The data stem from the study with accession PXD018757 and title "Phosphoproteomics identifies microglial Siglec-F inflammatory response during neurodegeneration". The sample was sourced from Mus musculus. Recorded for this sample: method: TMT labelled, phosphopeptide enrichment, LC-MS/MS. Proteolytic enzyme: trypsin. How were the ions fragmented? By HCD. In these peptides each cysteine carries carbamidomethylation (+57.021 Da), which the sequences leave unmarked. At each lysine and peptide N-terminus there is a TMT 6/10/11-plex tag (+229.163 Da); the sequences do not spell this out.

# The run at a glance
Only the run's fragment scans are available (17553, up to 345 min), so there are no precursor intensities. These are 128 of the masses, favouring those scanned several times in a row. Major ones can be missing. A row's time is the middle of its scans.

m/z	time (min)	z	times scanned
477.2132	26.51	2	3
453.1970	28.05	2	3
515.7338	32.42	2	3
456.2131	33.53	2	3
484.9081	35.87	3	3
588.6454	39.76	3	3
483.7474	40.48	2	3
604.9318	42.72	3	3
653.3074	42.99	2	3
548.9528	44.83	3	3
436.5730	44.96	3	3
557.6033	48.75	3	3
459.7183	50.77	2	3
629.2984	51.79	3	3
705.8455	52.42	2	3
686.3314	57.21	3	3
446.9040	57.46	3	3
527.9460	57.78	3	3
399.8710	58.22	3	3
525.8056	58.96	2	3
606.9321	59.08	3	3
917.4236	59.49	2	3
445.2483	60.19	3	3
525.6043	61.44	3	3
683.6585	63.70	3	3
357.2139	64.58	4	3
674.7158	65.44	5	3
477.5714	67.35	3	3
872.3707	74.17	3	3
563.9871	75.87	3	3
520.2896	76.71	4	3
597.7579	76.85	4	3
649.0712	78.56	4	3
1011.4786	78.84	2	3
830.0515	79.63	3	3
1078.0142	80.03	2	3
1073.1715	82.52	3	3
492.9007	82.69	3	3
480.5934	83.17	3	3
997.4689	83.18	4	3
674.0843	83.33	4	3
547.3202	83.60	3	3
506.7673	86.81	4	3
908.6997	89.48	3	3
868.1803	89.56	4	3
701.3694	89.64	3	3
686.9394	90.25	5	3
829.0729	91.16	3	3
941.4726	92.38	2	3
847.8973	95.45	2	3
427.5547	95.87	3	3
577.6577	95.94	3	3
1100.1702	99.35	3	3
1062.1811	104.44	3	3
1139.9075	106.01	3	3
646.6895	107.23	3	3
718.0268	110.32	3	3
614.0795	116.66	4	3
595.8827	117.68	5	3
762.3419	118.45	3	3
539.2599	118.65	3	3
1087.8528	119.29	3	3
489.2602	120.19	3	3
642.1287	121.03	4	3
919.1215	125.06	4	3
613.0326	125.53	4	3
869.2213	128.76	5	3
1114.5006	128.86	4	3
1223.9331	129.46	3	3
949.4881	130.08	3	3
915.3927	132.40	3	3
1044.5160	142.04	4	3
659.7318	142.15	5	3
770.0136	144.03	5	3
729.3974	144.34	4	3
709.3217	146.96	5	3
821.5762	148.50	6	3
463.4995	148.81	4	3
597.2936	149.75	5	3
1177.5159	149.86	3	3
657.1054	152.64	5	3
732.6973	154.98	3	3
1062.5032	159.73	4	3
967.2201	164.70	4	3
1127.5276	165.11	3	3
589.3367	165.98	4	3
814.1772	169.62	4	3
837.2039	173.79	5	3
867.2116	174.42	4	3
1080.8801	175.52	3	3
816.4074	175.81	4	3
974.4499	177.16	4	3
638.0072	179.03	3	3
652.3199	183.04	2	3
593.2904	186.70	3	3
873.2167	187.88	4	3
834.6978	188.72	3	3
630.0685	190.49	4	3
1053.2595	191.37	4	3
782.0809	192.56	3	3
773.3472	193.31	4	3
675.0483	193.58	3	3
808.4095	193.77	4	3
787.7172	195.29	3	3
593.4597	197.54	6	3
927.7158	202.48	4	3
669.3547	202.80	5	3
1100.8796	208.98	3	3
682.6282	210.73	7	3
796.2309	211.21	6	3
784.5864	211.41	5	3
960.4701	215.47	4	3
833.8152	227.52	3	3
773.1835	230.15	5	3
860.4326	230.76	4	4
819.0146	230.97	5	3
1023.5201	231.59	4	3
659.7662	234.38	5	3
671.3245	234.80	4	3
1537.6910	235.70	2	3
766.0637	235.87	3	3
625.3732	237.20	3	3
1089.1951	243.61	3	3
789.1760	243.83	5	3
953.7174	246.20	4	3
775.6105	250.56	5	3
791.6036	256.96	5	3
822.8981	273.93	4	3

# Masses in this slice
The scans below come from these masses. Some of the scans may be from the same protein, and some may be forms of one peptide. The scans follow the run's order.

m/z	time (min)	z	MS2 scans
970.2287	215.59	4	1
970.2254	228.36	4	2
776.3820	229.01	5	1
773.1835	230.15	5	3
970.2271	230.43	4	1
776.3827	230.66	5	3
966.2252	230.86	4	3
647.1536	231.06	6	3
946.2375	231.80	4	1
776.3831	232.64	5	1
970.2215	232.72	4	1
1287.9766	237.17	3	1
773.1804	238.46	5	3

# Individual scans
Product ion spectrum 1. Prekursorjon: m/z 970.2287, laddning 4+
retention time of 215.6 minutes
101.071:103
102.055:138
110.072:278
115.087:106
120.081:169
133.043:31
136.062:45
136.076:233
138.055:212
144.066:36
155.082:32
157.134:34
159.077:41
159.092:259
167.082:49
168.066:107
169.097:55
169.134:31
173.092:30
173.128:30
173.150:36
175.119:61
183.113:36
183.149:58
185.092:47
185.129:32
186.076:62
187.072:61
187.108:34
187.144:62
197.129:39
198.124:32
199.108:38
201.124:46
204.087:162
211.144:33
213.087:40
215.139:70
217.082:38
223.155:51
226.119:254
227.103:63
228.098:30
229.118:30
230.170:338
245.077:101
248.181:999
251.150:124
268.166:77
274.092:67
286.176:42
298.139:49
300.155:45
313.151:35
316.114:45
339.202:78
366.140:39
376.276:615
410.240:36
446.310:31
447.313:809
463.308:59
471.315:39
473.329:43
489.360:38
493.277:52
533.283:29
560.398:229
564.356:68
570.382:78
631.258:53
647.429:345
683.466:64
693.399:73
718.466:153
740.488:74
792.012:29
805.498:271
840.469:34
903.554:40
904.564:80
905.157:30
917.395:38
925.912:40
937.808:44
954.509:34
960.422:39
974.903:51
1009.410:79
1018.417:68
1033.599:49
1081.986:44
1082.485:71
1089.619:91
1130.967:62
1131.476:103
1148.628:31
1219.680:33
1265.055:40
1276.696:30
Possible peptides: {"HLSNVSST[Phospho]GS[Phospho]IDM[Oxidation]VDSPQLATLADEVSASLAK": 0.20, "HLSNVSS[Phospho]TGS[Phospho]IDM[Oxidation]VDSPQLATLADEVSASLAK": 0.10, "HLSNVS[Phospho]STGS[Phospho]IDM[Oxidation]VDSPQLATLADEVSASLAK": 0.10, "HLS[Phospho]NVS[Phospho]STGSIDM[Oxidation]VDSPQLATLADEVSASLAK": 0.10}
The site of the modification is ambiguous.
Interpreted peaks under the best match:
* 101.071 = immonium Q
* 102.055 = immonium E
* 110.072 = immonium H
* 230.170 = cleaved tag
* 268.166 = int(LAT-H2O)
* 286.176 = int(LAT)
* 300.155 = int(LAD)
* 313.151 = int(SPQ)
* 316.114 = int(ADE)
* 339.202 = int(PQL)
* 376.276 = y1
* 410.240 = int(PQLA)
* 447.313 = y2
* 560.398 = y3
* 647.429 = y4
* 718.466 = y5
* 805.498 = y6
* 904.564 = y7
* 917.395 = b14^2
* 925.912 = b15-H3PO4^2
* 974.903 = b15^2
* 1009.410 = b16-H2O^2
* 1018.417 = b16^2
* 1033.599 = y8
* 1081.986 = b18-H3PO4^2
* 1082.485 = b18-H3PO4^2 13C
* 1130.967 = b18^2
* 1131.476 = b18^2 13C
* 1148.628 = y9
* 1219.680 = y10
* 1265.055 = b21-NH3^2

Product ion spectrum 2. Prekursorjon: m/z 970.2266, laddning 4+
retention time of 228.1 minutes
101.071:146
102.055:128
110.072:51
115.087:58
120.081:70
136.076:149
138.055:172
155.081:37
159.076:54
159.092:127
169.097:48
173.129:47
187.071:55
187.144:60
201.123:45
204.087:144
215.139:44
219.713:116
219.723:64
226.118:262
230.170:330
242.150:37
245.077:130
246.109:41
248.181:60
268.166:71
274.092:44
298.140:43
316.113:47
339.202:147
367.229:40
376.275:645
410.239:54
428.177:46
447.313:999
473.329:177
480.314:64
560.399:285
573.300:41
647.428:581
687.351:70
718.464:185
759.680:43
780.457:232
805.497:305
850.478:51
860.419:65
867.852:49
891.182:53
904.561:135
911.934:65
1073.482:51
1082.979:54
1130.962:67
Possible peptides: {"HLSNVSS[Phospho]TGS[Phospho]IDM[Oxidation]VDSPQLATLADEVSASLAK": 0.10, "HLSNVS[Phospho]STGS[Phospho]IDM[Oxidation]VDSPQLATLADEVSASLAK": 0.10, "HLSNVS[Phospho]S[Phospho]TGSIDM[Oxidation]VDSPQLATLADEVSASLAK": 0.10, "HLSNVSS[Phospho]TGSIDM[Oxidation]VDS[Phospho]PQLATLADEVSASLAK": 0.10}
The site of the modification is ambiguous.
Interpreted peaks under the best match:
* 101.071 = immonium Q
* 102.055 = immonium E
* 110.072 = immonium H
* 159.076 = int(TG)
* 173.129 = int(LS-CO)
* 187.071 = int(AD)
* 187.144 = int(TL-CO)
* 201.123 = int(LS)
* 215.139 = int(TL)
* 226.118 = int(PQ)
* 230.170 = cleaved tag
* 242.150 = int(QL)
* 245.077 = int(DE)
* 246.109 = int(SAS)
* 316.113 = int(ADE)
* 339.202 = int(PQL)
* 367.229 = b1
* 376.275 = y1
* 410.239 = int(PQLA)
* 428.177 = int(DSPQ)
* 447.313 = y2
* 480.314 = b2
* 560.399 = y3
* 647.428 = y4
* 718.464 = y5
* 780.457 = b5
* 805.497 = y6
* 867.852 = b13^2
* 904.561 = y7
* 1130.962 = b18^2

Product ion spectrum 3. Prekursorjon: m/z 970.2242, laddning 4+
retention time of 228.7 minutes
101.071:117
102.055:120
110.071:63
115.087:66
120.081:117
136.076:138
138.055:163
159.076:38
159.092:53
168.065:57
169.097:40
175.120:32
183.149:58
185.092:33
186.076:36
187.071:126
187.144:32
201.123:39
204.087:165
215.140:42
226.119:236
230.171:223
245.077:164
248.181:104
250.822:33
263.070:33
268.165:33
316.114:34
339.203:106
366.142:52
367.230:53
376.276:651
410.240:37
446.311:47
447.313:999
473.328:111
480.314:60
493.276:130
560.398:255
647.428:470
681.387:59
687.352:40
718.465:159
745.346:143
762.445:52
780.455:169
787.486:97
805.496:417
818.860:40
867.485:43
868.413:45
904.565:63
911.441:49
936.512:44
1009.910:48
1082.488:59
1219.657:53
Possible peptides: {"HLSNVSS[Phospho]TGS[Phospho]IDM[Oxidation]VDSPQLATLADEVSASLAK": 0.45, "HLSNVSS[Phospho]T[Phospho]GSIDM[Oxidation]VDSPQLATLADEVSASLAK": 0.25, "HLSNVSST[Phospho]GS[Phospho]IDM[Oxidation]VDSPQLATLADEVSASLAK": 0.15}
The site of the modification is ambiguous.
Interpreted peaks under the best match:
* 101.071 = immonium Q
* 102.055 = immonium E
* 110.071 = immonium H
* 159.076 = int(TG)
* 185.092 = int(SP)
* 187.071 = int(AD)
* 187.144 = int(TL-CO)
* 201.123 = int(LS)
* 215.140 = int(TL)
* 226.119 = int(PQ)
* 230.171 = cleaved tag
* 245.077 = int(DE)
* 263.070 = int(DM[Oxidation])
* 316.114 = int(ADE)
* 339.203 = int(PQL)
* 367.230 = b1
* 376.276 = y1
* 410.240 = int(PQLA)
* 447.313 = y2
* 480.314 = b2
* 560.398 = y3
* 647.428 = y4
* 681.387 = b4
* 718.465 = y5
* 745.346 = b12-H3PO4^2
* 762.445 = b5-H2O
* 780.455 = b5
* 787.486 = y6-H2O
* 805.496 = y6
* 818.860 = b13-H3PO4^2
* 867.485 = b6
* 904.565 = y7
* 936.512 = b7-H3PO4
* 1009.910 = b16-NH3^2

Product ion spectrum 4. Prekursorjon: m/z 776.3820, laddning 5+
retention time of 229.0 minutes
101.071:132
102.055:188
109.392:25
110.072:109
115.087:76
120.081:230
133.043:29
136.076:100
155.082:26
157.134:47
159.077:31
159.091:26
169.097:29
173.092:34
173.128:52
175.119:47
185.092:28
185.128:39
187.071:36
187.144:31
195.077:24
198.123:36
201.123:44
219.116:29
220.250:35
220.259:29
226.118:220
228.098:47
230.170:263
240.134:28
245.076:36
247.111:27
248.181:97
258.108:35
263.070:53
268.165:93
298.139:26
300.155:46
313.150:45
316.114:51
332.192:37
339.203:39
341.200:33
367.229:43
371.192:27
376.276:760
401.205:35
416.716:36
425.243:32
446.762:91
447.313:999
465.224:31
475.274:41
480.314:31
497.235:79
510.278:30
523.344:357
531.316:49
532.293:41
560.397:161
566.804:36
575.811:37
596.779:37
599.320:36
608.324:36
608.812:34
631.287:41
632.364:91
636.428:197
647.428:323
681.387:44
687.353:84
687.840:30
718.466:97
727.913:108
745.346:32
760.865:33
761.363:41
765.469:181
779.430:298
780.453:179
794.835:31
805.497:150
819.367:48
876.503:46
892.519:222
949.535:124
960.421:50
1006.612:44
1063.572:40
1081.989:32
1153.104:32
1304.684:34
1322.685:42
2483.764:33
Possible peptides: {"HLSNVS[Phospho]STGS[Phospho]IDM[Oxidation]VDSPQLATLADEVSASLAK": 0.55, "HLSNVS[Phospho]S[Phospho]TGSIDM[Oxidation]VDSPQLATLADEVSASLAK": 0.15, "HLSNVSS[Phospho]TGS[Phospho]IDM[Oxidation]VDSPQLATLADEVSASLAK": 0.10, "HLSNVS[Phospho]ST[Phospho]GSIDM[Oxidation]VDSPQLATLADEVSASLAK": 0.10}
The site of the modification is ambiguous.
Interpreted peaks under the best match:
* 101.071 = immonium Q
* 102.055 = immonium E
* 110.072 = immonium H
* 230.170 = cleaved tag
* 300.155 = int(LAD)
* 313.150 = int(SPQ)
* 316.114 = int(ADE)
* 332.192 = b4-H2O^2
* 339.203 = int(PQL)
* 341.200 = b4^2
* 367.229 = b1
* 376.276 = y1
* 401.205 = int(TLAD)
* 425.243 = b6-H3PO4^2
* 447.313 = y2
* 465.224 = b6-H2O^2
* 480.314 = b2
* 560.397 = y3
* 596.779 = b9^2
* 631.287 = b10-H3PO4^2
* 647.428 = y4
* 681.387 = b4
* 687.840 = b11-H3PO4^2
* 718.466 = y5
* 745.346 = b12-H3PO4^2
* 780.453 = b5
* 805.497 = y6
* 1063.572 = y19-H2O^2
* 1081.989 = b18-H3PO4^2

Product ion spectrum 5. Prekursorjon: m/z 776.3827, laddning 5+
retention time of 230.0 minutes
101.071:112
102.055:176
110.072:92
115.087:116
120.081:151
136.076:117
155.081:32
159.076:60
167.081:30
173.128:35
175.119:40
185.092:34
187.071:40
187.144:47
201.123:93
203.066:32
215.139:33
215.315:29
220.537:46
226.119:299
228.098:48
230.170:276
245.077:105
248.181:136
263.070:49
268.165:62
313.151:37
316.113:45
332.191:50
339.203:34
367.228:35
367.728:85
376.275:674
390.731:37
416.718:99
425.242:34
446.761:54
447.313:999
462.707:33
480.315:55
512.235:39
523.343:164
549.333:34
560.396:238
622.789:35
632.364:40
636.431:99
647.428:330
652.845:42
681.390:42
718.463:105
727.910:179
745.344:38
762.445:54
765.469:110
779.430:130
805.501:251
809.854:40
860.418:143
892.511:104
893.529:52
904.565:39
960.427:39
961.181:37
Possible peptides: {"HLS[Phospho]NVSS[Phospho]TGSIDM[Oxidation]VDSPQLATLADEVSASLAK": 0.20, "HLS[Phospho]NVSSTGS[Phospho]IDM[Oxidation]VDSPQLATLADEVSASLAK": 0.20, "HLS[Phospho]NVSSTGSIDM[Oxidation]VDS[Phospho]PQLATLADEVSASLAK": 0.15, "HLS[Phospho]NVSST[Phospho]GSIDM[Oxidation]VDSPQLATLADEVSASLAK": 0.10}
The site of the modification is ambiguous.
Interpreted peaks under the best match:
* 101.071 = immonium Q
* 102.055 = immonium E
* 110.072 = immonium H
* 159.076 = int(TG)
* 167.081 = int(SP-H2O)
* 173.128 = int(SI-CO)
* 185.092 = int(SP)
* 187.071 = int(AD)
* 187.144 = int(TL-CO)
* 201.123 = int(SI)
* 203.066 = int(DS)
* 215.139 = int(TL)
* 226.119 = int(PQ)
* 230.170 = cleaved tag
* 245.077 = int(DE)
* 263.070 = int(DM[Oxidation])
* 313.151 = int(SPQ)
* 316.113 = int(ADE)
* 332.191 = b4-H3PO4^2
* 339.203 = int(PQL)
* 367.228 = b1
* 376.275 = y1
* 425.242 = b6-H3PO4^2
* 447.313 = y2
* 480.315 = b2
* 549.333 = b3-H3PO4
* 560.396 = y3
* 647.428 = y4
* 718.463 = y5
* 745.344 = b12-H3PO4^2
* 762.445 = b5-H3PO4
* 805.501 = y6
* 860.418 = b5
* 904.565 = y7

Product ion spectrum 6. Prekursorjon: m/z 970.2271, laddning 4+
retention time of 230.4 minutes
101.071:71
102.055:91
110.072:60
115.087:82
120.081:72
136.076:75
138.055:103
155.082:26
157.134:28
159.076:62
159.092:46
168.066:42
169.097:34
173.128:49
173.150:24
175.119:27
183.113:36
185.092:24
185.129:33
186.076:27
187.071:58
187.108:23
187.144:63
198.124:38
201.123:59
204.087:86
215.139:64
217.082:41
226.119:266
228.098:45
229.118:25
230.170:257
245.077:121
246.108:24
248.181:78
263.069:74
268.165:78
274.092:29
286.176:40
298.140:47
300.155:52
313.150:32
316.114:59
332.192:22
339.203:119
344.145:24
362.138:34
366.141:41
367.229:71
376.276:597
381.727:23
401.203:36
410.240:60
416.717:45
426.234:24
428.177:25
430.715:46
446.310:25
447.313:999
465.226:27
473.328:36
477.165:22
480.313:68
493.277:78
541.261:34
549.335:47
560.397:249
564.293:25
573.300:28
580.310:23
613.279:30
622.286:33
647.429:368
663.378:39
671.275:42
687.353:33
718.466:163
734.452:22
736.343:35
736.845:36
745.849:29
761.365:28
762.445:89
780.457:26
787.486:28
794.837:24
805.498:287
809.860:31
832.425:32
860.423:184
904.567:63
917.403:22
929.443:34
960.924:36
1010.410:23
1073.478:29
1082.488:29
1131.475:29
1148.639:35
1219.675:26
Possible peptides: {"HLS[Phospho]NVS[Phospho]STGSIDM[Oxidation]VDSPQLATLADEVSASLAK": 0.40, "HLS[Phospho]NVSSTGSIDM[Oxidation]VDS[Phospho]PQLATLADEVSASLAK": 0.30, "HLS[Phospho]NVSS[Phospho]TGSIDM[Oxidation]VDSPQLATLADEVSASLAK": 0.10, "HLS[Phospho]NVSSTGS[Phospho]IDM[Oxidation]VDSPQLATLADEVSASLAK": 0.05}
The site of the modification is ambiguous.
Interpreted peaks under the best match:
* 101.071 = immonium Q
* 102.055 = immonium E
* 110.072 = immonium H
* 157.134 = int(LA-CO)
* 159.076 = int(TG)
* 169.097 = int(VS-H2O)
* 173.128 = int(SI-CO)
* 183.113 = int(SI-H2O)
* 185.092 = int(SP)
* 185.129 = int(LA)
* 187.071 = int(AD)
* 187.108 = int(VS)
* 187.144 = int(TL-CO)
* 198.124 = int(PQ-CO)
* 201.123 = int(SI)
* 215.139 = int(TL)
* 217.082 = int(DE-CO)
* 226.119 = int(PQ)
* 228.098 = int(STG-H2O)
* 229.118 = int(ID)
* 230.170 = cleaved tag
* 245.077 = int(DE)
* 246.108 = int(STG)
* 263.069 = int(DM[Oxidation])
* 268.165 = int(LAT-H2O)
* 286.176 = int(LAT)
* 300.155 = int(LAD)
* 313.150 = int(SPQ)
* 316.114 = int(ADE)
* 332.192 = b4-H3PO4^2
* 339.203 = int(PQL)
* 344.145 = int(DEV)
* 362.138 = int(DM[Oxidation]V)
* 367.229 = b1
* 376.276 = y1
* 381.727 = b5-H3PO4^2
* 401.203 = int(TLAD)
* 410.240 = int(PQLA)
* 426.234 = int(SPQL)
* 428.177 = int(DSPQ)
* 430.715 = b5^2
* 447.313 = y2
* 465.226 = b6-H3PO4^2
* 477.165 = int(DM[Oxidation]VD)
* 480.313 = b2
* 549.335 = b3-H3PO4
* 560.397 = y3
* 647.429 = y4
* 663.378 = b4-H3PO4
* 671.275 = b10-H2O^2
* 718.466 = y5
* 762.445 = b5-H3PO4
* 787.486 = y6-H2O
* 805.498 = y6
* 832.425 = a5
* 860.423 = b5
* 904.567 = y7
* 929.443 = b6-H3PO4
* 1148.639 = y9
* 1219.675 = y10

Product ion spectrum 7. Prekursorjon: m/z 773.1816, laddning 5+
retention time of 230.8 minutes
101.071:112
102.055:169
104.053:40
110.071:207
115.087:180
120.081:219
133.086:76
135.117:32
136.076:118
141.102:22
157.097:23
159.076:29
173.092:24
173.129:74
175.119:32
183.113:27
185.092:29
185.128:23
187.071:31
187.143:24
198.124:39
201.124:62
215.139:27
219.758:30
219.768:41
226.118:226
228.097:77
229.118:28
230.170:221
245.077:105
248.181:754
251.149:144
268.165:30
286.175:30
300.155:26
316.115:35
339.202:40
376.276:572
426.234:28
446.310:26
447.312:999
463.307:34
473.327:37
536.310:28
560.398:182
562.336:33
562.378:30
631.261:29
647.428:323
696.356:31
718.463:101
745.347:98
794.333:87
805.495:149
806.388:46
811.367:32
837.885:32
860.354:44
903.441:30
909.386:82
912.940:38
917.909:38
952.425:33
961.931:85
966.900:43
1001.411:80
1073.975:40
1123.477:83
Possible peptides: {"HLSNVSS[Phospho]TGS[Phospho]IDMVDSPQLATLADEVSASLAK": 0.15, "HLSNVS[Phospho]STGS[Phospho]IDMVDSPQLATLADEVSASLAK": 0.15, "HLSNVS[Phospho]S[Phospho]TGSIDMVDSPQLATLADEVSASLAK": 0.10, "HLSNVSST[Phospho]GS[Phospho]IDMVDSPQLATLADEVSASLAK": 0.10}
The site of the modification is ambiguous.
Interpreted peaks under the best match:
* 101.071 = immonium Q
* 102.055 = immonium E
* 104.053 = immonium M
* 110.071 = immonium H
* 157.097 = int(SP-CO)
* 159.076 = int(TG)
* 173.092 = int(AT)
* 173.129 = int(LS-CO)
* 183.113 = int(LS-H2O)
* 185.092 = int(SP)
* 185.128 = int(LA)
* 187.071 = int(AD)
* 187.143 = int(TL-CO)
* 198.124 = int(PQ-CO)
* 201.124 = int(LS)
* 215.139 = int(TL)
* 226.118 = int(PQ)
* 229.118 = int(ID)
* 230.170 = cleaved tag
* 245.077 = int(DE)
* 268.165 = int(LAT-H2O)
* 286.175 = int(LAT)
* 300.155 = int(LAD)
* 316.115 = int(ADE)
* 339.202 = int(PQL)
* 376.276 = y1
* 426.234 = int(SPQL)
* 447.312 = y2
* 560.398 = y3
* 647.428 = y4
* 718.463 = y5
* 745.347 = b12-H3PO4^2
* 794.333 = b12^2
* 805.495 = y6
* 909.386 = b14^2
* 917.909 = b15-H3PO4^2
* 966.900 = b15^2
* 1001.411 = b16-H2O^2
* 1073.975 = b18-H3PO4^2

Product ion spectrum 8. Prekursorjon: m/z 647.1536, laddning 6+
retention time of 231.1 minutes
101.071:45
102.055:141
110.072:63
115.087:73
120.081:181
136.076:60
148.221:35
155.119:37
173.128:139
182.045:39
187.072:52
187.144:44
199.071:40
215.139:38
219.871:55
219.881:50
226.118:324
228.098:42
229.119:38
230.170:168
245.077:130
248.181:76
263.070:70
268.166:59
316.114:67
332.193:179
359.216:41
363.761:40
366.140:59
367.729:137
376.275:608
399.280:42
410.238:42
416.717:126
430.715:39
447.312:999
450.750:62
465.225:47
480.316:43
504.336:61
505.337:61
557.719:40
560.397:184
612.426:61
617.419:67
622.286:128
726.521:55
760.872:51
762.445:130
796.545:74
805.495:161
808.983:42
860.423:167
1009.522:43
Possible peptides: {"HLS[Phospho]NVSSTGSIDM[Oxidation]VDS[Phospho]PQLATLADEVSASLAK": 0.25, "HLS[Phospho]NVS[Phospho]STGSIDM[Oxidation]VDSPQLATLADEVSASLAK": 0.20, "HLS[Phospho]NVSS[Phospho]TGSIDM[Oxidation]VDSPQLATLADEVSASLAK": 0.05}
The site of the modification is ambiguous.
Interpreted peaks under the best match:
* 101.071 = immonium Q
* 102.055 = immonium E
* 110.072 = immonium H
* 187.072 = int(AD)
* 187.144 = int(TL-CO)
* 215.139 = int(TL)
* 226.118 = int(PQ)
* 229.119 = int(ID)
* 230.170 = cleaved tag
* 245.077 = int(DE)
* 263.070 = int(DM[Oxidation])
* 316.114 = int(ADE)
* 332.193 = b4-H3PO4^2
* 376.275 = y1
* 410.238 = int(PQLA)
* 430.715 = b5^2
* 447.312 = y2
* 465.225 = b6-H2O^2
* 480.316 = b2
* 560.397 = y3
* 762.445 = b5-H3PO4
* 805.495 = y6
* 860.423 = b5

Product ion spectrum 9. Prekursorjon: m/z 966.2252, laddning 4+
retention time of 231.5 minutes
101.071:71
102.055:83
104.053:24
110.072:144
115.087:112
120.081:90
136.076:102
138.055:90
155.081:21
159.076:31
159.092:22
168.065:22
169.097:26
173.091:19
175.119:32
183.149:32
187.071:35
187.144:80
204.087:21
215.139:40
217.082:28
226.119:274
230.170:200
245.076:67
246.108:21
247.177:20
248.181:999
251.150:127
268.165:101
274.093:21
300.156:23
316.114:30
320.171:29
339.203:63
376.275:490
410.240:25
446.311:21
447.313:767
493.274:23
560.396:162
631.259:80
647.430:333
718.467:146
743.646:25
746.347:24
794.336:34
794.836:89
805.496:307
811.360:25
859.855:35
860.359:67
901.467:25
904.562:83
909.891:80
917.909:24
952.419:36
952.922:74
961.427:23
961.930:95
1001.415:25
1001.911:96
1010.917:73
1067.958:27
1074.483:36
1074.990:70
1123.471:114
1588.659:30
Possible peptides: {"HLSNVSS[Phospho]TGS[Phospho]IDMVDSPQLATLADEVSASLAK": 0.15, "HLSNVS[Phospho]STGS[Phospho]IDMVDSPQLATLADEVSASLAK": 0.15, "HLSNVS[Phospho]S[Phospho]TGSIDMVDSPQLATLADEVSASLAK": 0.10, "HLS[Phospho]NVSSTGS[Phospho]IDMVDSPQLATLADEVSASLAK": 0.10}
The site of the modification is ambiguous.
Interpreted peaks under the best match:
* 101.071 = immonium Q
* 102.055 = immonium E
* 104.053 = immonium M
* 110.072 = immonium H
* 155.081 = int(AT-H2O)
* 159.076 = int(TG)
* 173.091 = int(AT)
* 187.071 = int(AD)
* 187.144 = int(TL-CO)
* 215.139 = int(TL)
* 217.082 = int(DE-CO)
* 226.119 = int(PQ)
* 230.170 = cleaved tag
* 245.076 = int(DE)
* 246.108 = int(SAS)
* 300.156 = int(LAD)
* 316.114 = int(ADE)
* 339.203 = int(PQL)
* 376.275 = y1
* 410.240 = int(PQLA)
* 447.313 = y2
* 560.396 = y3
* 647.430 = y4
* 718.467 = y5
* 794.336 = b12^2
* 805.496 = y6
* 859.855 = b13^2
* 860.359 = b13^2 13C
* 904.562 = y7
* 917.909 = b15-H3PO4^2
* 961.427 = b16-H3PO4^2
* 1001.415 = b16-H2O^2
* 1001.911 = b16-NH3^2

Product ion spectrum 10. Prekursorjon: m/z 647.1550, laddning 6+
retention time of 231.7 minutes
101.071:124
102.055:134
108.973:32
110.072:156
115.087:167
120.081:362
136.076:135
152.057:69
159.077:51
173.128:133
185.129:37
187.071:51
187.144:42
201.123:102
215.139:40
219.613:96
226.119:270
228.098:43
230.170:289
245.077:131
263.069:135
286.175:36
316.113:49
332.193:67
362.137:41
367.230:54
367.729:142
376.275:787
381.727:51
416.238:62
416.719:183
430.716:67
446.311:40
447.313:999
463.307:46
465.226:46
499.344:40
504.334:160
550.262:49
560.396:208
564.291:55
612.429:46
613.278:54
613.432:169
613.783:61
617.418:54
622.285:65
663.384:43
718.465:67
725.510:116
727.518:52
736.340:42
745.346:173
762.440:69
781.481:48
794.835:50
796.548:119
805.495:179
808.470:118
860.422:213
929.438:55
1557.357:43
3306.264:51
Possible peptides: {"HLS[Phospho]NVS[Phospho]STGSIDM[Oxidation]VDSPQLATLADEVSASLAK": 0.80}
Interpreted peaks:
* 101.071 = immonium Q
* 102.055 = immonium E
* 110.072 = immonium H
* 159.077 = int(TG)
* 173.128 = int(SI-CO)
* 185.129 = int(LA)
* 187.071 = int(AD)
* 187.144 = int(TL-CO)
* 201.123 = int(SI)
* 215.139 = int(TL)
* 226.119 = int(PQ)
* 230.170 = cleaved tag
* 245.077 = int(DE)
* 263.069 = int(DM[Oxidation])
* 286.175 = int(LAT)
* 316.113 = int(ADE)
* 332.193 = b4-H3PO4^2
* 362.137 = int(DM[Oxidation]V)
* 367.230 = b1
* 376.275 = y1
* 381.727 = b5-H3PO4^2
* 430.716 = b5^2
* 447.313 = y2
* 465.226 = b6-H3PO4^2
* 560.396 = y3
* 718.465 = y5
* 745.346 = b12-H3PO4^2
* 762.440 = b5-H3PO4
* 805.495 = y6
* 860.422 = b5
* 929.438 = b6-H3PO4

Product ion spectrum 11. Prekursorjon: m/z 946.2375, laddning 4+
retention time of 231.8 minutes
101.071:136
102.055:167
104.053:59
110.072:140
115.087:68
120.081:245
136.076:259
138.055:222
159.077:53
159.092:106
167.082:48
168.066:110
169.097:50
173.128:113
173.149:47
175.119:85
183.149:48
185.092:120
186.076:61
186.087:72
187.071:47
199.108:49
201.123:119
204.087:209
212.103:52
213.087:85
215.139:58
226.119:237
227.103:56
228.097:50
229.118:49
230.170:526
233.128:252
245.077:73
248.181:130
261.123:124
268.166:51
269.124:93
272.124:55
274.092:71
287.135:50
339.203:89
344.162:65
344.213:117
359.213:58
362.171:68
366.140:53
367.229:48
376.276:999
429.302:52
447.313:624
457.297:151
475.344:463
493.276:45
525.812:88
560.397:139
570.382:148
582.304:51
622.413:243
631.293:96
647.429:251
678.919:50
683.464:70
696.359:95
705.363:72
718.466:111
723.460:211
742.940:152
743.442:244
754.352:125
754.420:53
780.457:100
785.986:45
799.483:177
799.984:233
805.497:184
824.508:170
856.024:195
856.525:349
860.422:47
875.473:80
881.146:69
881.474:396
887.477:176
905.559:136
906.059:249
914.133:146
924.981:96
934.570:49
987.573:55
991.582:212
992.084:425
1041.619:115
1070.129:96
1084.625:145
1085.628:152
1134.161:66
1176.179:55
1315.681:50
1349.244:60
Possible peptides: {"HLSNVSSTGS[Phospho]IDMVDSPQLATLADEVSASLAK": 0.30, "HLSNVSS[Phospho]TGSIDMVDSPQLATLADEVSASLAK": 0.20, "HLSNVS[Phospho]STGSIDMVDSPQLATLADEVSASLAK": 0.20, "HLSNVSST[Phospho]GSIDMVDSPQLATLADEVSASLAK": 0.15}
The site of the modification is ambiguous.
Interpreted peaks under the best match:
* 101.071 = immonium Q
* 102.055 = immonium E
* 104.053 = immonium M
* 110.072 = immonium H
* 230.170 = cleaved tag
* 339.203 = int(PQL)
* 367.229 = b1
* 376.276 = y1
* 429.302 = y2-H2O
* 447.313 = y2
* 560.397 = y3
* 631.293 = b10-H2O^2
* 647.429 = y4
* 705.363 = b12-H3PO4^2
* 718.466 = y5
* 754.352 = b12^2
* 780.457 = b5
* 805.497 = y6
Probably co-isolated: NIILEEGKEILVGDVGQTVDDPYTTFVK (4+, m/z 945.78): b2 457.297, y2 475.344, b3 570.382, y3 622.413, b4 683.464, y4 723.460, y5 824.508, y6 987.573, y7 1084.625

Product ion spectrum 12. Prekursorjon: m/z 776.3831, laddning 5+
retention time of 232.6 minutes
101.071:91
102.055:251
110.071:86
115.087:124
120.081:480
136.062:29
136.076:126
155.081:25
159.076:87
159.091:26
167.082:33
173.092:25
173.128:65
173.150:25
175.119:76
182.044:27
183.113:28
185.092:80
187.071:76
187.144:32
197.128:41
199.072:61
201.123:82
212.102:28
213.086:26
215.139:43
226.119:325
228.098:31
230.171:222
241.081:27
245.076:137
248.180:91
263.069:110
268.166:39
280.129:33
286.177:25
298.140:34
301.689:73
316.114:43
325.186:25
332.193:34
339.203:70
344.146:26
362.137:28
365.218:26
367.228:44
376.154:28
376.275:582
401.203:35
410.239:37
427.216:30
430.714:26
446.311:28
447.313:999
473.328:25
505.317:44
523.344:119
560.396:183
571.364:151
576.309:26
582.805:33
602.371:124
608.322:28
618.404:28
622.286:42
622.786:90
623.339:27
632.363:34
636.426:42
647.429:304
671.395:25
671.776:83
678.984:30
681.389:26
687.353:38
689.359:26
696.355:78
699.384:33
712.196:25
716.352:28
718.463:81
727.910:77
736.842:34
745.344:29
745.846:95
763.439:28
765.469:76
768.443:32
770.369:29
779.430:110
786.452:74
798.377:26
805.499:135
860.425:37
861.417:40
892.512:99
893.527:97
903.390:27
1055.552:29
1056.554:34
Possible peptides: {"HLS[Phospho]NVSSTGS[Phospho]IDM[Oxidation]VDSPQLATLADEVSASLAK": 0.15, "HLS[Phospho]NVSSTGSIDM[Oxidation]VDS[Phospho]PQLATLADEVSASLAK": 0.15, "HLS[Phospho]NVSS[Phospho]TGSIDM[Oxidation]VDSPQLATLADEVSASLAK": 0.15, "HLS[Phospho]NVS[Phospho]STGSIDM[Oxidation]VDSPQLATLADEVSASLAK": 0.10}
The site of the modification is ambiguous.
Interpreted peaks under the best match:
* 101.071 = immonium Q
* 102.055 = immonium E
* 110.071 = immonium H
* 230.171 = cleaved tag
* 268.166 = int(LAT-H2O)
* 286.177 = int(LAT)
* 316.114 = int(ADE)
* 332.193 = b4-H3PO4^2
* 339.203 = int(PQL)
* 344.146 = int(DEV)
* 362.137 = int(DM[Oxidation]V)
* 367.228 = b1
* 376.154 = int(IDM[Oxidation])
* 376.275 = y1
* 401.203 = int(TLAD)
* 410.239 = int(PQLA)
* 430.714 = b5^2
* 447.313 = y2
* 560.396 = y3
* 647.429 = y4
* 671.776 = b10-NH3^2
* 718.463 = y5
* 745.344 = b12-H3PO4^2
* 805.499 = y6
* 860.425 = b5

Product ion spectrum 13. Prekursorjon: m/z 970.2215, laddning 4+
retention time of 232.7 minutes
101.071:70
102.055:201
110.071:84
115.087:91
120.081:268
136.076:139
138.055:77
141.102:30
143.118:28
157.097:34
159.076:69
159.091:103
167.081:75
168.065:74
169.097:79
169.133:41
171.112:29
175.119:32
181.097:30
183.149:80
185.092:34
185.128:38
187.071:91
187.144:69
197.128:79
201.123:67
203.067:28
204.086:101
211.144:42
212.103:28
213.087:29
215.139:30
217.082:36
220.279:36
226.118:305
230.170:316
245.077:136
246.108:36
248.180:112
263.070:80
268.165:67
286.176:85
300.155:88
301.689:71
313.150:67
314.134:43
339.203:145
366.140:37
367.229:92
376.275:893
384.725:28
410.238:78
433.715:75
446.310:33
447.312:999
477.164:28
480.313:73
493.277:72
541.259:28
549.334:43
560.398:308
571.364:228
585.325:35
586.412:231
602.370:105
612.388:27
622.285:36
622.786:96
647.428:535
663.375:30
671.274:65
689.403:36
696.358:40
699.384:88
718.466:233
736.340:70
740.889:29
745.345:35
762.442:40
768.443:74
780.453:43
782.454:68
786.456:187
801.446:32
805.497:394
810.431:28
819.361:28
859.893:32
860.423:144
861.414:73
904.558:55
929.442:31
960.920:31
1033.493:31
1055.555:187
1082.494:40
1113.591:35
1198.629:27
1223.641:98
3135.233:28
Possible peptides: {"HLS[Phospho]NVS[Phospho]STGSIDM[Oxidation]VDSPQLATLADEVSASLAK": 0.15, "HLS[Phospho]NVSS[Phospho]TGSIDM[Oxidation]VDSPQLATLADEVSASLAK": 0.15, "HLS[Phospho]NVSSTGS[Phospho]IDM[Oxidation]VDSPQLATLADEVSASLAK": 0.15, "HLS[Phospho]NVSST[Phospho]GSIDM[Oxidation]VDSPQLATLADEVSASLAK": 0.05}
The site of the modification is ambiguous.
Interpreted peaks under the best match:
* 101.071 = immonium Q
* 102.055 = immonium E
* 110.071 = immonium H
* 230.170 = cleaved tag
* 246.108 = int(STG)
* 268.165 = int(LAT-H2O)
* 286.176 = int(LAT)
* 300.155 = int(LAD)
* 313.150 = int(SPQ)
* 339.203 = int(PQL)
* 367.229 = b1
* 376.275 = y1
* 410.238 = int(PQLA)
* 447.312 = y2
* 477.164 = int(DM[Oxidation]VD)
* 480.313 = b2
* 549.334 = b3-H3PO4
* 560.398 = y3
* 647.428 = y4
* 663.375 = b4-H3PO4
* 671.274 = b10-H2O^2
* 718.466 = y5
* 745.345 = b12-H3PO4^2
* 762.442 = b5-H3PO4
* 805.497 = y6
* 860.423 = b5
* 904.558 = y7
* 929.442 = b6-H3PO4

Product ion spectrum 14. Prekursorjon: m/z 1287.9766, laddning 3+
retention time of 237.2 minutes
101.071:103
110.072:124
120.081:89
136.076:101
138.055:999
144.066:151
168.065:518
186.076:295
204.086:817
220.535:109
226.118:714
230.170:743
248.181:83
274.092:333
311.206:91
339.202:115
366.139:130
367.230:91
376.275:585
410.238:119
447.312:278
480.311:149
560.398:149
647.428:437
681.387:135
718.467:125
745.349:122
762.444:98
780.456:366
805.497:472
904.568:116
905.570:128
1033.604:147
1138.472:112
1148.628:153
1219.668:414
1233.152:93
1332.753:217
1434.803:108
Possible peptides: {"HLSNVSS[Phospho]TGS[Phospho]IDMVDSPQLATLADEVSASLAK": 0.20, "HLSNVS[Phospho]S[Phospho]TGSIDMVDSPQLATLADEVSASLAK": 0.15, "HLSNVS[Phospho]STGS[Phospho]IDMVDSPQLATLADEVSASLAK": 0.10, "HLSNVSS[Phospho]T[Phospho]GSIDMVDSPQLATLADEVSASLAK": 0.10}
The site of the modification is ambiguous.
Interpreted peaks under the best match:
* 101.071 = immonium Q
* 110.072 = immonium H
* 226.118 = int(PQ)
* 230.170 = cleaved tag
* 339.202 = int(PQL)
* 367.230 = b1
* 376.275 = y1
* 410.238 = int(PQLA)
* 447.312 = y2
* 480.311 = b2
* 560.398 = y3
* 647.428 = y4
* 681.387 = b4
* 718.467 = y5
* 745.349 = b12-H3PO4^2
* 762.444 = b5-H2O
* 780.456 = b5
* 805.497 = y6
* 904.568 = y7
* 905.570 = y7 13C
* 1033.604 = y8
* 1148.628 = y9
* 1219.668 = y10
* 1332.753 = y11

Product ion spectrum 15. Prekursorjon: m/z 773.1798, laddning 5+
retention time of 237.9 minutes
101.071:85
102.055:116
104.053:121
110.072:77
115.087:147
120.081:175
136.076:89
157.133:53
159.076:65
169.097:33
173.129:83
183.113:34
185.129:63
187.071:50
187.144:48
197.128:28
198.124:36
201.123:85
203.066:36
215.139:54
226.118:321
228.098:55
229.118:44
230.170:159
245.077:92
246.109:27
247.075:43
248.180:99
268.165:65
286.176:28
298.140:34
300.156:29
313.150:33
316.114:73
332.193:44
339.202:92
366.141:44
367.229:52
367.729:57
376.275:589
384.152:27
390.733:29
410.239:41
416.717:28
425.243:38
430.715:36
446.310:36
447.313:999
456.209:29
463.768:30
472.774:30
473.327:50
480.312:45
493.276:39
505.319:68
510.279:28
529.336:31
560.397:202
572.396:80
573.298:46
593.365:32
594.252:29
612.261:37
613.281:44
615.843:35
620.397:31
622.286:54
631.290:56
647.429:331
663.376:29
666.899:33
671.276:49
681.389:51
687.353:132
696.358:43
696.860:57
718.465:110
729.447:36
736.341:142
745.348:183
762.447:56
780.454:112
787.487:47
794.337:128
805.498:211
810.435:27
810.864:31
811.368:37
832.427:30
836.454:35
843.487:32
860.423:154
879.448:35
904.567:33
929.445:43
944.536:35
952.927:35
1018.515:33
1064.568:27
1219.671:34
Possible peptides: {"HLS[Phospho]NVSS[Phospho]TGSIDMVDSPQLATLADEVSASLAK": 0.25, "HLS[Phospho]NVSSTGS[Phospho]IDMVDSPQLATLADEVSASLAK": 0.20, "HLS[Phospho]NVSST[Phospho]GSIDMVDSPQLATLADEVSASLAK": 0.15, "HLSNVS[Phospho]S[Phospho]TGSIDMVDSPQLATLADEVSASLAK": 0.10}
The site of the modification is ambiguous.
Interpreted peaks under the best match:
* 101.071 = immonium Q
* 102.055 = immonium E
* 104.053 = immonium M
* 110.072 = immonium H
* 157.133 = int(LA-CO)
* 159.076 = int(TG)
* 173.129 = int(SI-CO)
* 183.113 = int(SI-H2O)
* 185.129 = int(LA)
* 187.071 = int(AD)
* 187.144 = int(TL-CO)
* 197.128 = int(TL-H2O)
* 198.124 = int(PQ-CO)
* 201.123 = int(SI)
* 203.066 = int(DS)
* 215.139 = int(TL)
* 226.118 = int(PQ)
* 228.098 = int(TGS-H2O)
* 229.118 = int(ID)
* 230.170 = cleaved tag
* 245.077 = int(DE)
* 246.109 = int(TGS)
* 247.075 = int(DM)
* 268.165 = int(LAT-H2O)
* 286.176 = int(LAT)
* 300.156 = int(LAD)
* 313.150 = int(SPQ)
* 316.114 = int(ADE)
* 332.193 = b4-H3PO4^2
* 339.202 = int(PQL)
* 367.229 = b1
* 376.275 = y1
* 410.239 = int(PQLA)
* 425.243 = b6-H3PO4^2
* 430.715 = b5^2
* 447.313 = y2
* 480.312 = b2
* 560.397 = y3
* 631.290 = b10-H3PO4^2
* 647.429 = y4
* 663.376 = b4-H3PO4
* 671.276 = b10-H2O^2
* 718.465 = y5
* 745.348 = b12-H3PO4^2
* 762.447 = b5-H3PO4
* 787.487 = y6-H2O
* 794.337 = b12^2
* 805.498 = y6
* 810.864 = b13-H3PO4^2
* 811.368 = b13-H3PO4^2 13C
* 832.427 = a5
* 860.423 = b5
* 904.567 = y7
* 929.445 = b6-H2O
* 1219.671 = y10

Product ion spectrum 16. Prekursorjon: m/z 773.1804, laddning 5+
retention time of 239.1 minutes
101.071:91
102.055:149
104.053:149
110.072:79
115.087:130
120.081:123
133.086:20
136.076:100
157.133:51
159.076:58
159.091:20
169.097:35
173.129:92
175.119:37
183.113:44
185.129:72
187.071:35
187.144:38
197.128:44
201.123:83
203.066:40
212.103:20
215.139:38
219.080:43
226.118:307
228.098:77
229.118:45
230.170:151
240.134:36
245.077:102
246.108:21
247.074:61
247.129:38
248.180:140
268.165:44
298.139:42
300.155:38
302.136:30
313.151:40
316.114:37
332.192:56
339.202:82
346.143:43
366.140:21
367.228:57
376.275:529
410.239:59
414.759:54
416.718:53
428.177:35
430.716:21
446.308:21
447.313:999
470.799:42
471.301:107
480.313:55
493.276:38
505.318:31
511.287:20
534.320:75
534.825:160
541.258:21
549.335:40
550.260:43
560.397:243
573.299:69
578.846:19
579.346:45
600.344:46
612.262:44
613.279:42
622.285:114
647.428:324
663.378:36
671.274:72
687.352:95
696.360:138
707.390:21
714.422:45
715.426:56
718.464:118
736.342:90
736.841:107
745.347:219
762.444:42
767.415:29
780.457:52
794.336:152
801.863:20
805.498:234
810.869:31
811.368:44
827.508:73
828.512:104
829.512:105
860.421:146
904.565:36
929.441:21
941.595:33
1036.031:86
Possible peptides: {"HLS[Phospho]NVSS[Phospho]TGSIDMVDSPQLATLADEVSASLAK": 0.30, "HLS[Phospho]NVS[Phospho]STGSIDMVDSPQLATLADEVSASLAK": 0.25, "HLS[Phospho]NVSSTGS[Phospho]IDMVDSPQLATLADEVSASLAK": 0.25, "HLS[Phospho]NVSST[Phospho]GSIDMVDSPQLATLADEVSASLAK": 0.10}
The site of the modification is ambiguous.
Interpreted peaks under the best match:
* 101.071 = immonium Q
* 102.055 = immonium E
* 104.053 = immonium M
* 110.072 = immonium H
* 157.133 = int(LA-CO)
* 159.076 = int(TG)
* 173.129 = int(SI-CO)
* 183.113 = int(SI-H2O)
* 185.129 = int(LA)
* 187.071 = int(AD)
* 187.144 = int(TL-CO)
* 197.128 = int(TL-H2O)
* 201.123 = int(SI)
* 203.066 = int(DS)
* 215.139 = int(TL)
* 219.080 = int(DM-CO)
* 226.118 = int(PQ)
* 228.098 = int(TGS-H2O)
* 229.118 = int(ID)
* 230.170 = cleaved tag
* 245.077 = int(DE)
* 246.108 = int(TGS)
* 247.074 = int(DM)
* 300.155 = int(LAD)
* 302.136 = int(VDS)
* 313.151 = int(SPQ)
* 316.114 = int(ADE)
* 332.192 = b4-H3PO4^2
* 339.202 = int(PQL)
* 346.143 = int(DMV)
* 367.228 = b1
* 376.275 = y1
* 410.239 = int(PQLA)
* 428.177 = int(DSPQ)
* 430.716 = b5^2
* 447.313 = y2
* 480.313 = b2
* 511.287 = int(PQLAT)
* 549.335 = b3-H3PO4
* 560.397 = y3
* 647.428 = y4
* 663.378 = b4-H3PO4
* 671.274 = b10-H2O^2
* 718.464 = y5
* 745.347 = b12-H3PO4^2
* 762.444 = b5-H3PO4
* 794.336 = b12^2
* 805.498 = y6
* 810.869 = b13-H3PO4^2
* 811.368 = b13-H3PO4^2 13C
* 860.421 = b5
* 904.565 = y7
* 929.441 = b6-H2O

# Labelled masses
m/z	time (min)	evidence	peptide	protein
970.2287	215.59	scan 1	HLSNVSST[Phospho]GS[Phospho]IDM[Oxidation]VDSPQLATLADEVSASLAK (only a guess)	Mapt, if the peptide is right
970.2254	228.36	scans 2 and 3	HLSNVSS[Phospho]TGS[Phospho]IDM[Oxidation]VDSPQLATLADEVSASLAK (site uncertain)	Mapt
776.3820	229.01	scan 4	HLSNVS[Phospho]STGS[Phospho]IDM[Oxidation]VDSPQLATLADEVSASLAK (site uncertain)	Mapt
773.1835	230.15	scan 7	HLSNVSS[Phospho]TGS[Phospho]IDMVDSPQLATLADEVSASLAK (only a guess)	Mapt, if the peptide is right
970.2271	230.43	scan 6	HLS[Phospho]NVS[Phospho]STGSIDM[Oxidation]VDSPQLATLADEVSASLAK (site uncertain)	Mapt
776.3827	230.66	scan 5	HLS[Phospho]NVSS[Phospho]TGSIDM[Oxidation]VDSPQLATLADEVSASLAK (only a guess)	Mapt, if the peptide is right
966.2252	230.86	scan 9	HLSNVSS[Phospho]TGS[Phospho]IDMVDSPQLATLADEVSASLAK (only a guess)	Mapt, if the peptide is right
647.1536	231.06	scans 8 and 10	HLS[Phospho]NVS[Phospho]STGSIDM[Oxidation]VDSPQLATLADEVSASLAK (uncertain)	Mapt, if the peptide is right
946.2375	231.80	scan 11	HLSNVSSTGS[Phospho]IDMVDSPQLATLADEVSASLAK (site uncertain)	Mapt
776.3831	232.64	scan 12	HLS[Phospho]NVSSTGS[Phospho]IDM[Oxidation]VDSPQLATLADEVSASLAK (only a guess)	Mapt, if the peptide is right
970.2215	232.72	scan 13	HLS[Phospho]NVS[Phospho]STGSIDM[Oxidation]VDSPQLATLADEVSASLAK (only a guess)	Mapt, if the peptide is right
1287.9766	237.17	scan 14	HLSNVSS[Phospho]TGS[Phospho]IDMVDSPQLATLADEVSASLAK (only a guess)	Mapt, if the peptide is right
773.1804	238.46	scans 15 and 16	HLS[Phospho]NVSS[Phospho]TGSIDMVDSPQLATLADEVSASLAK (site uncertain)	Mapt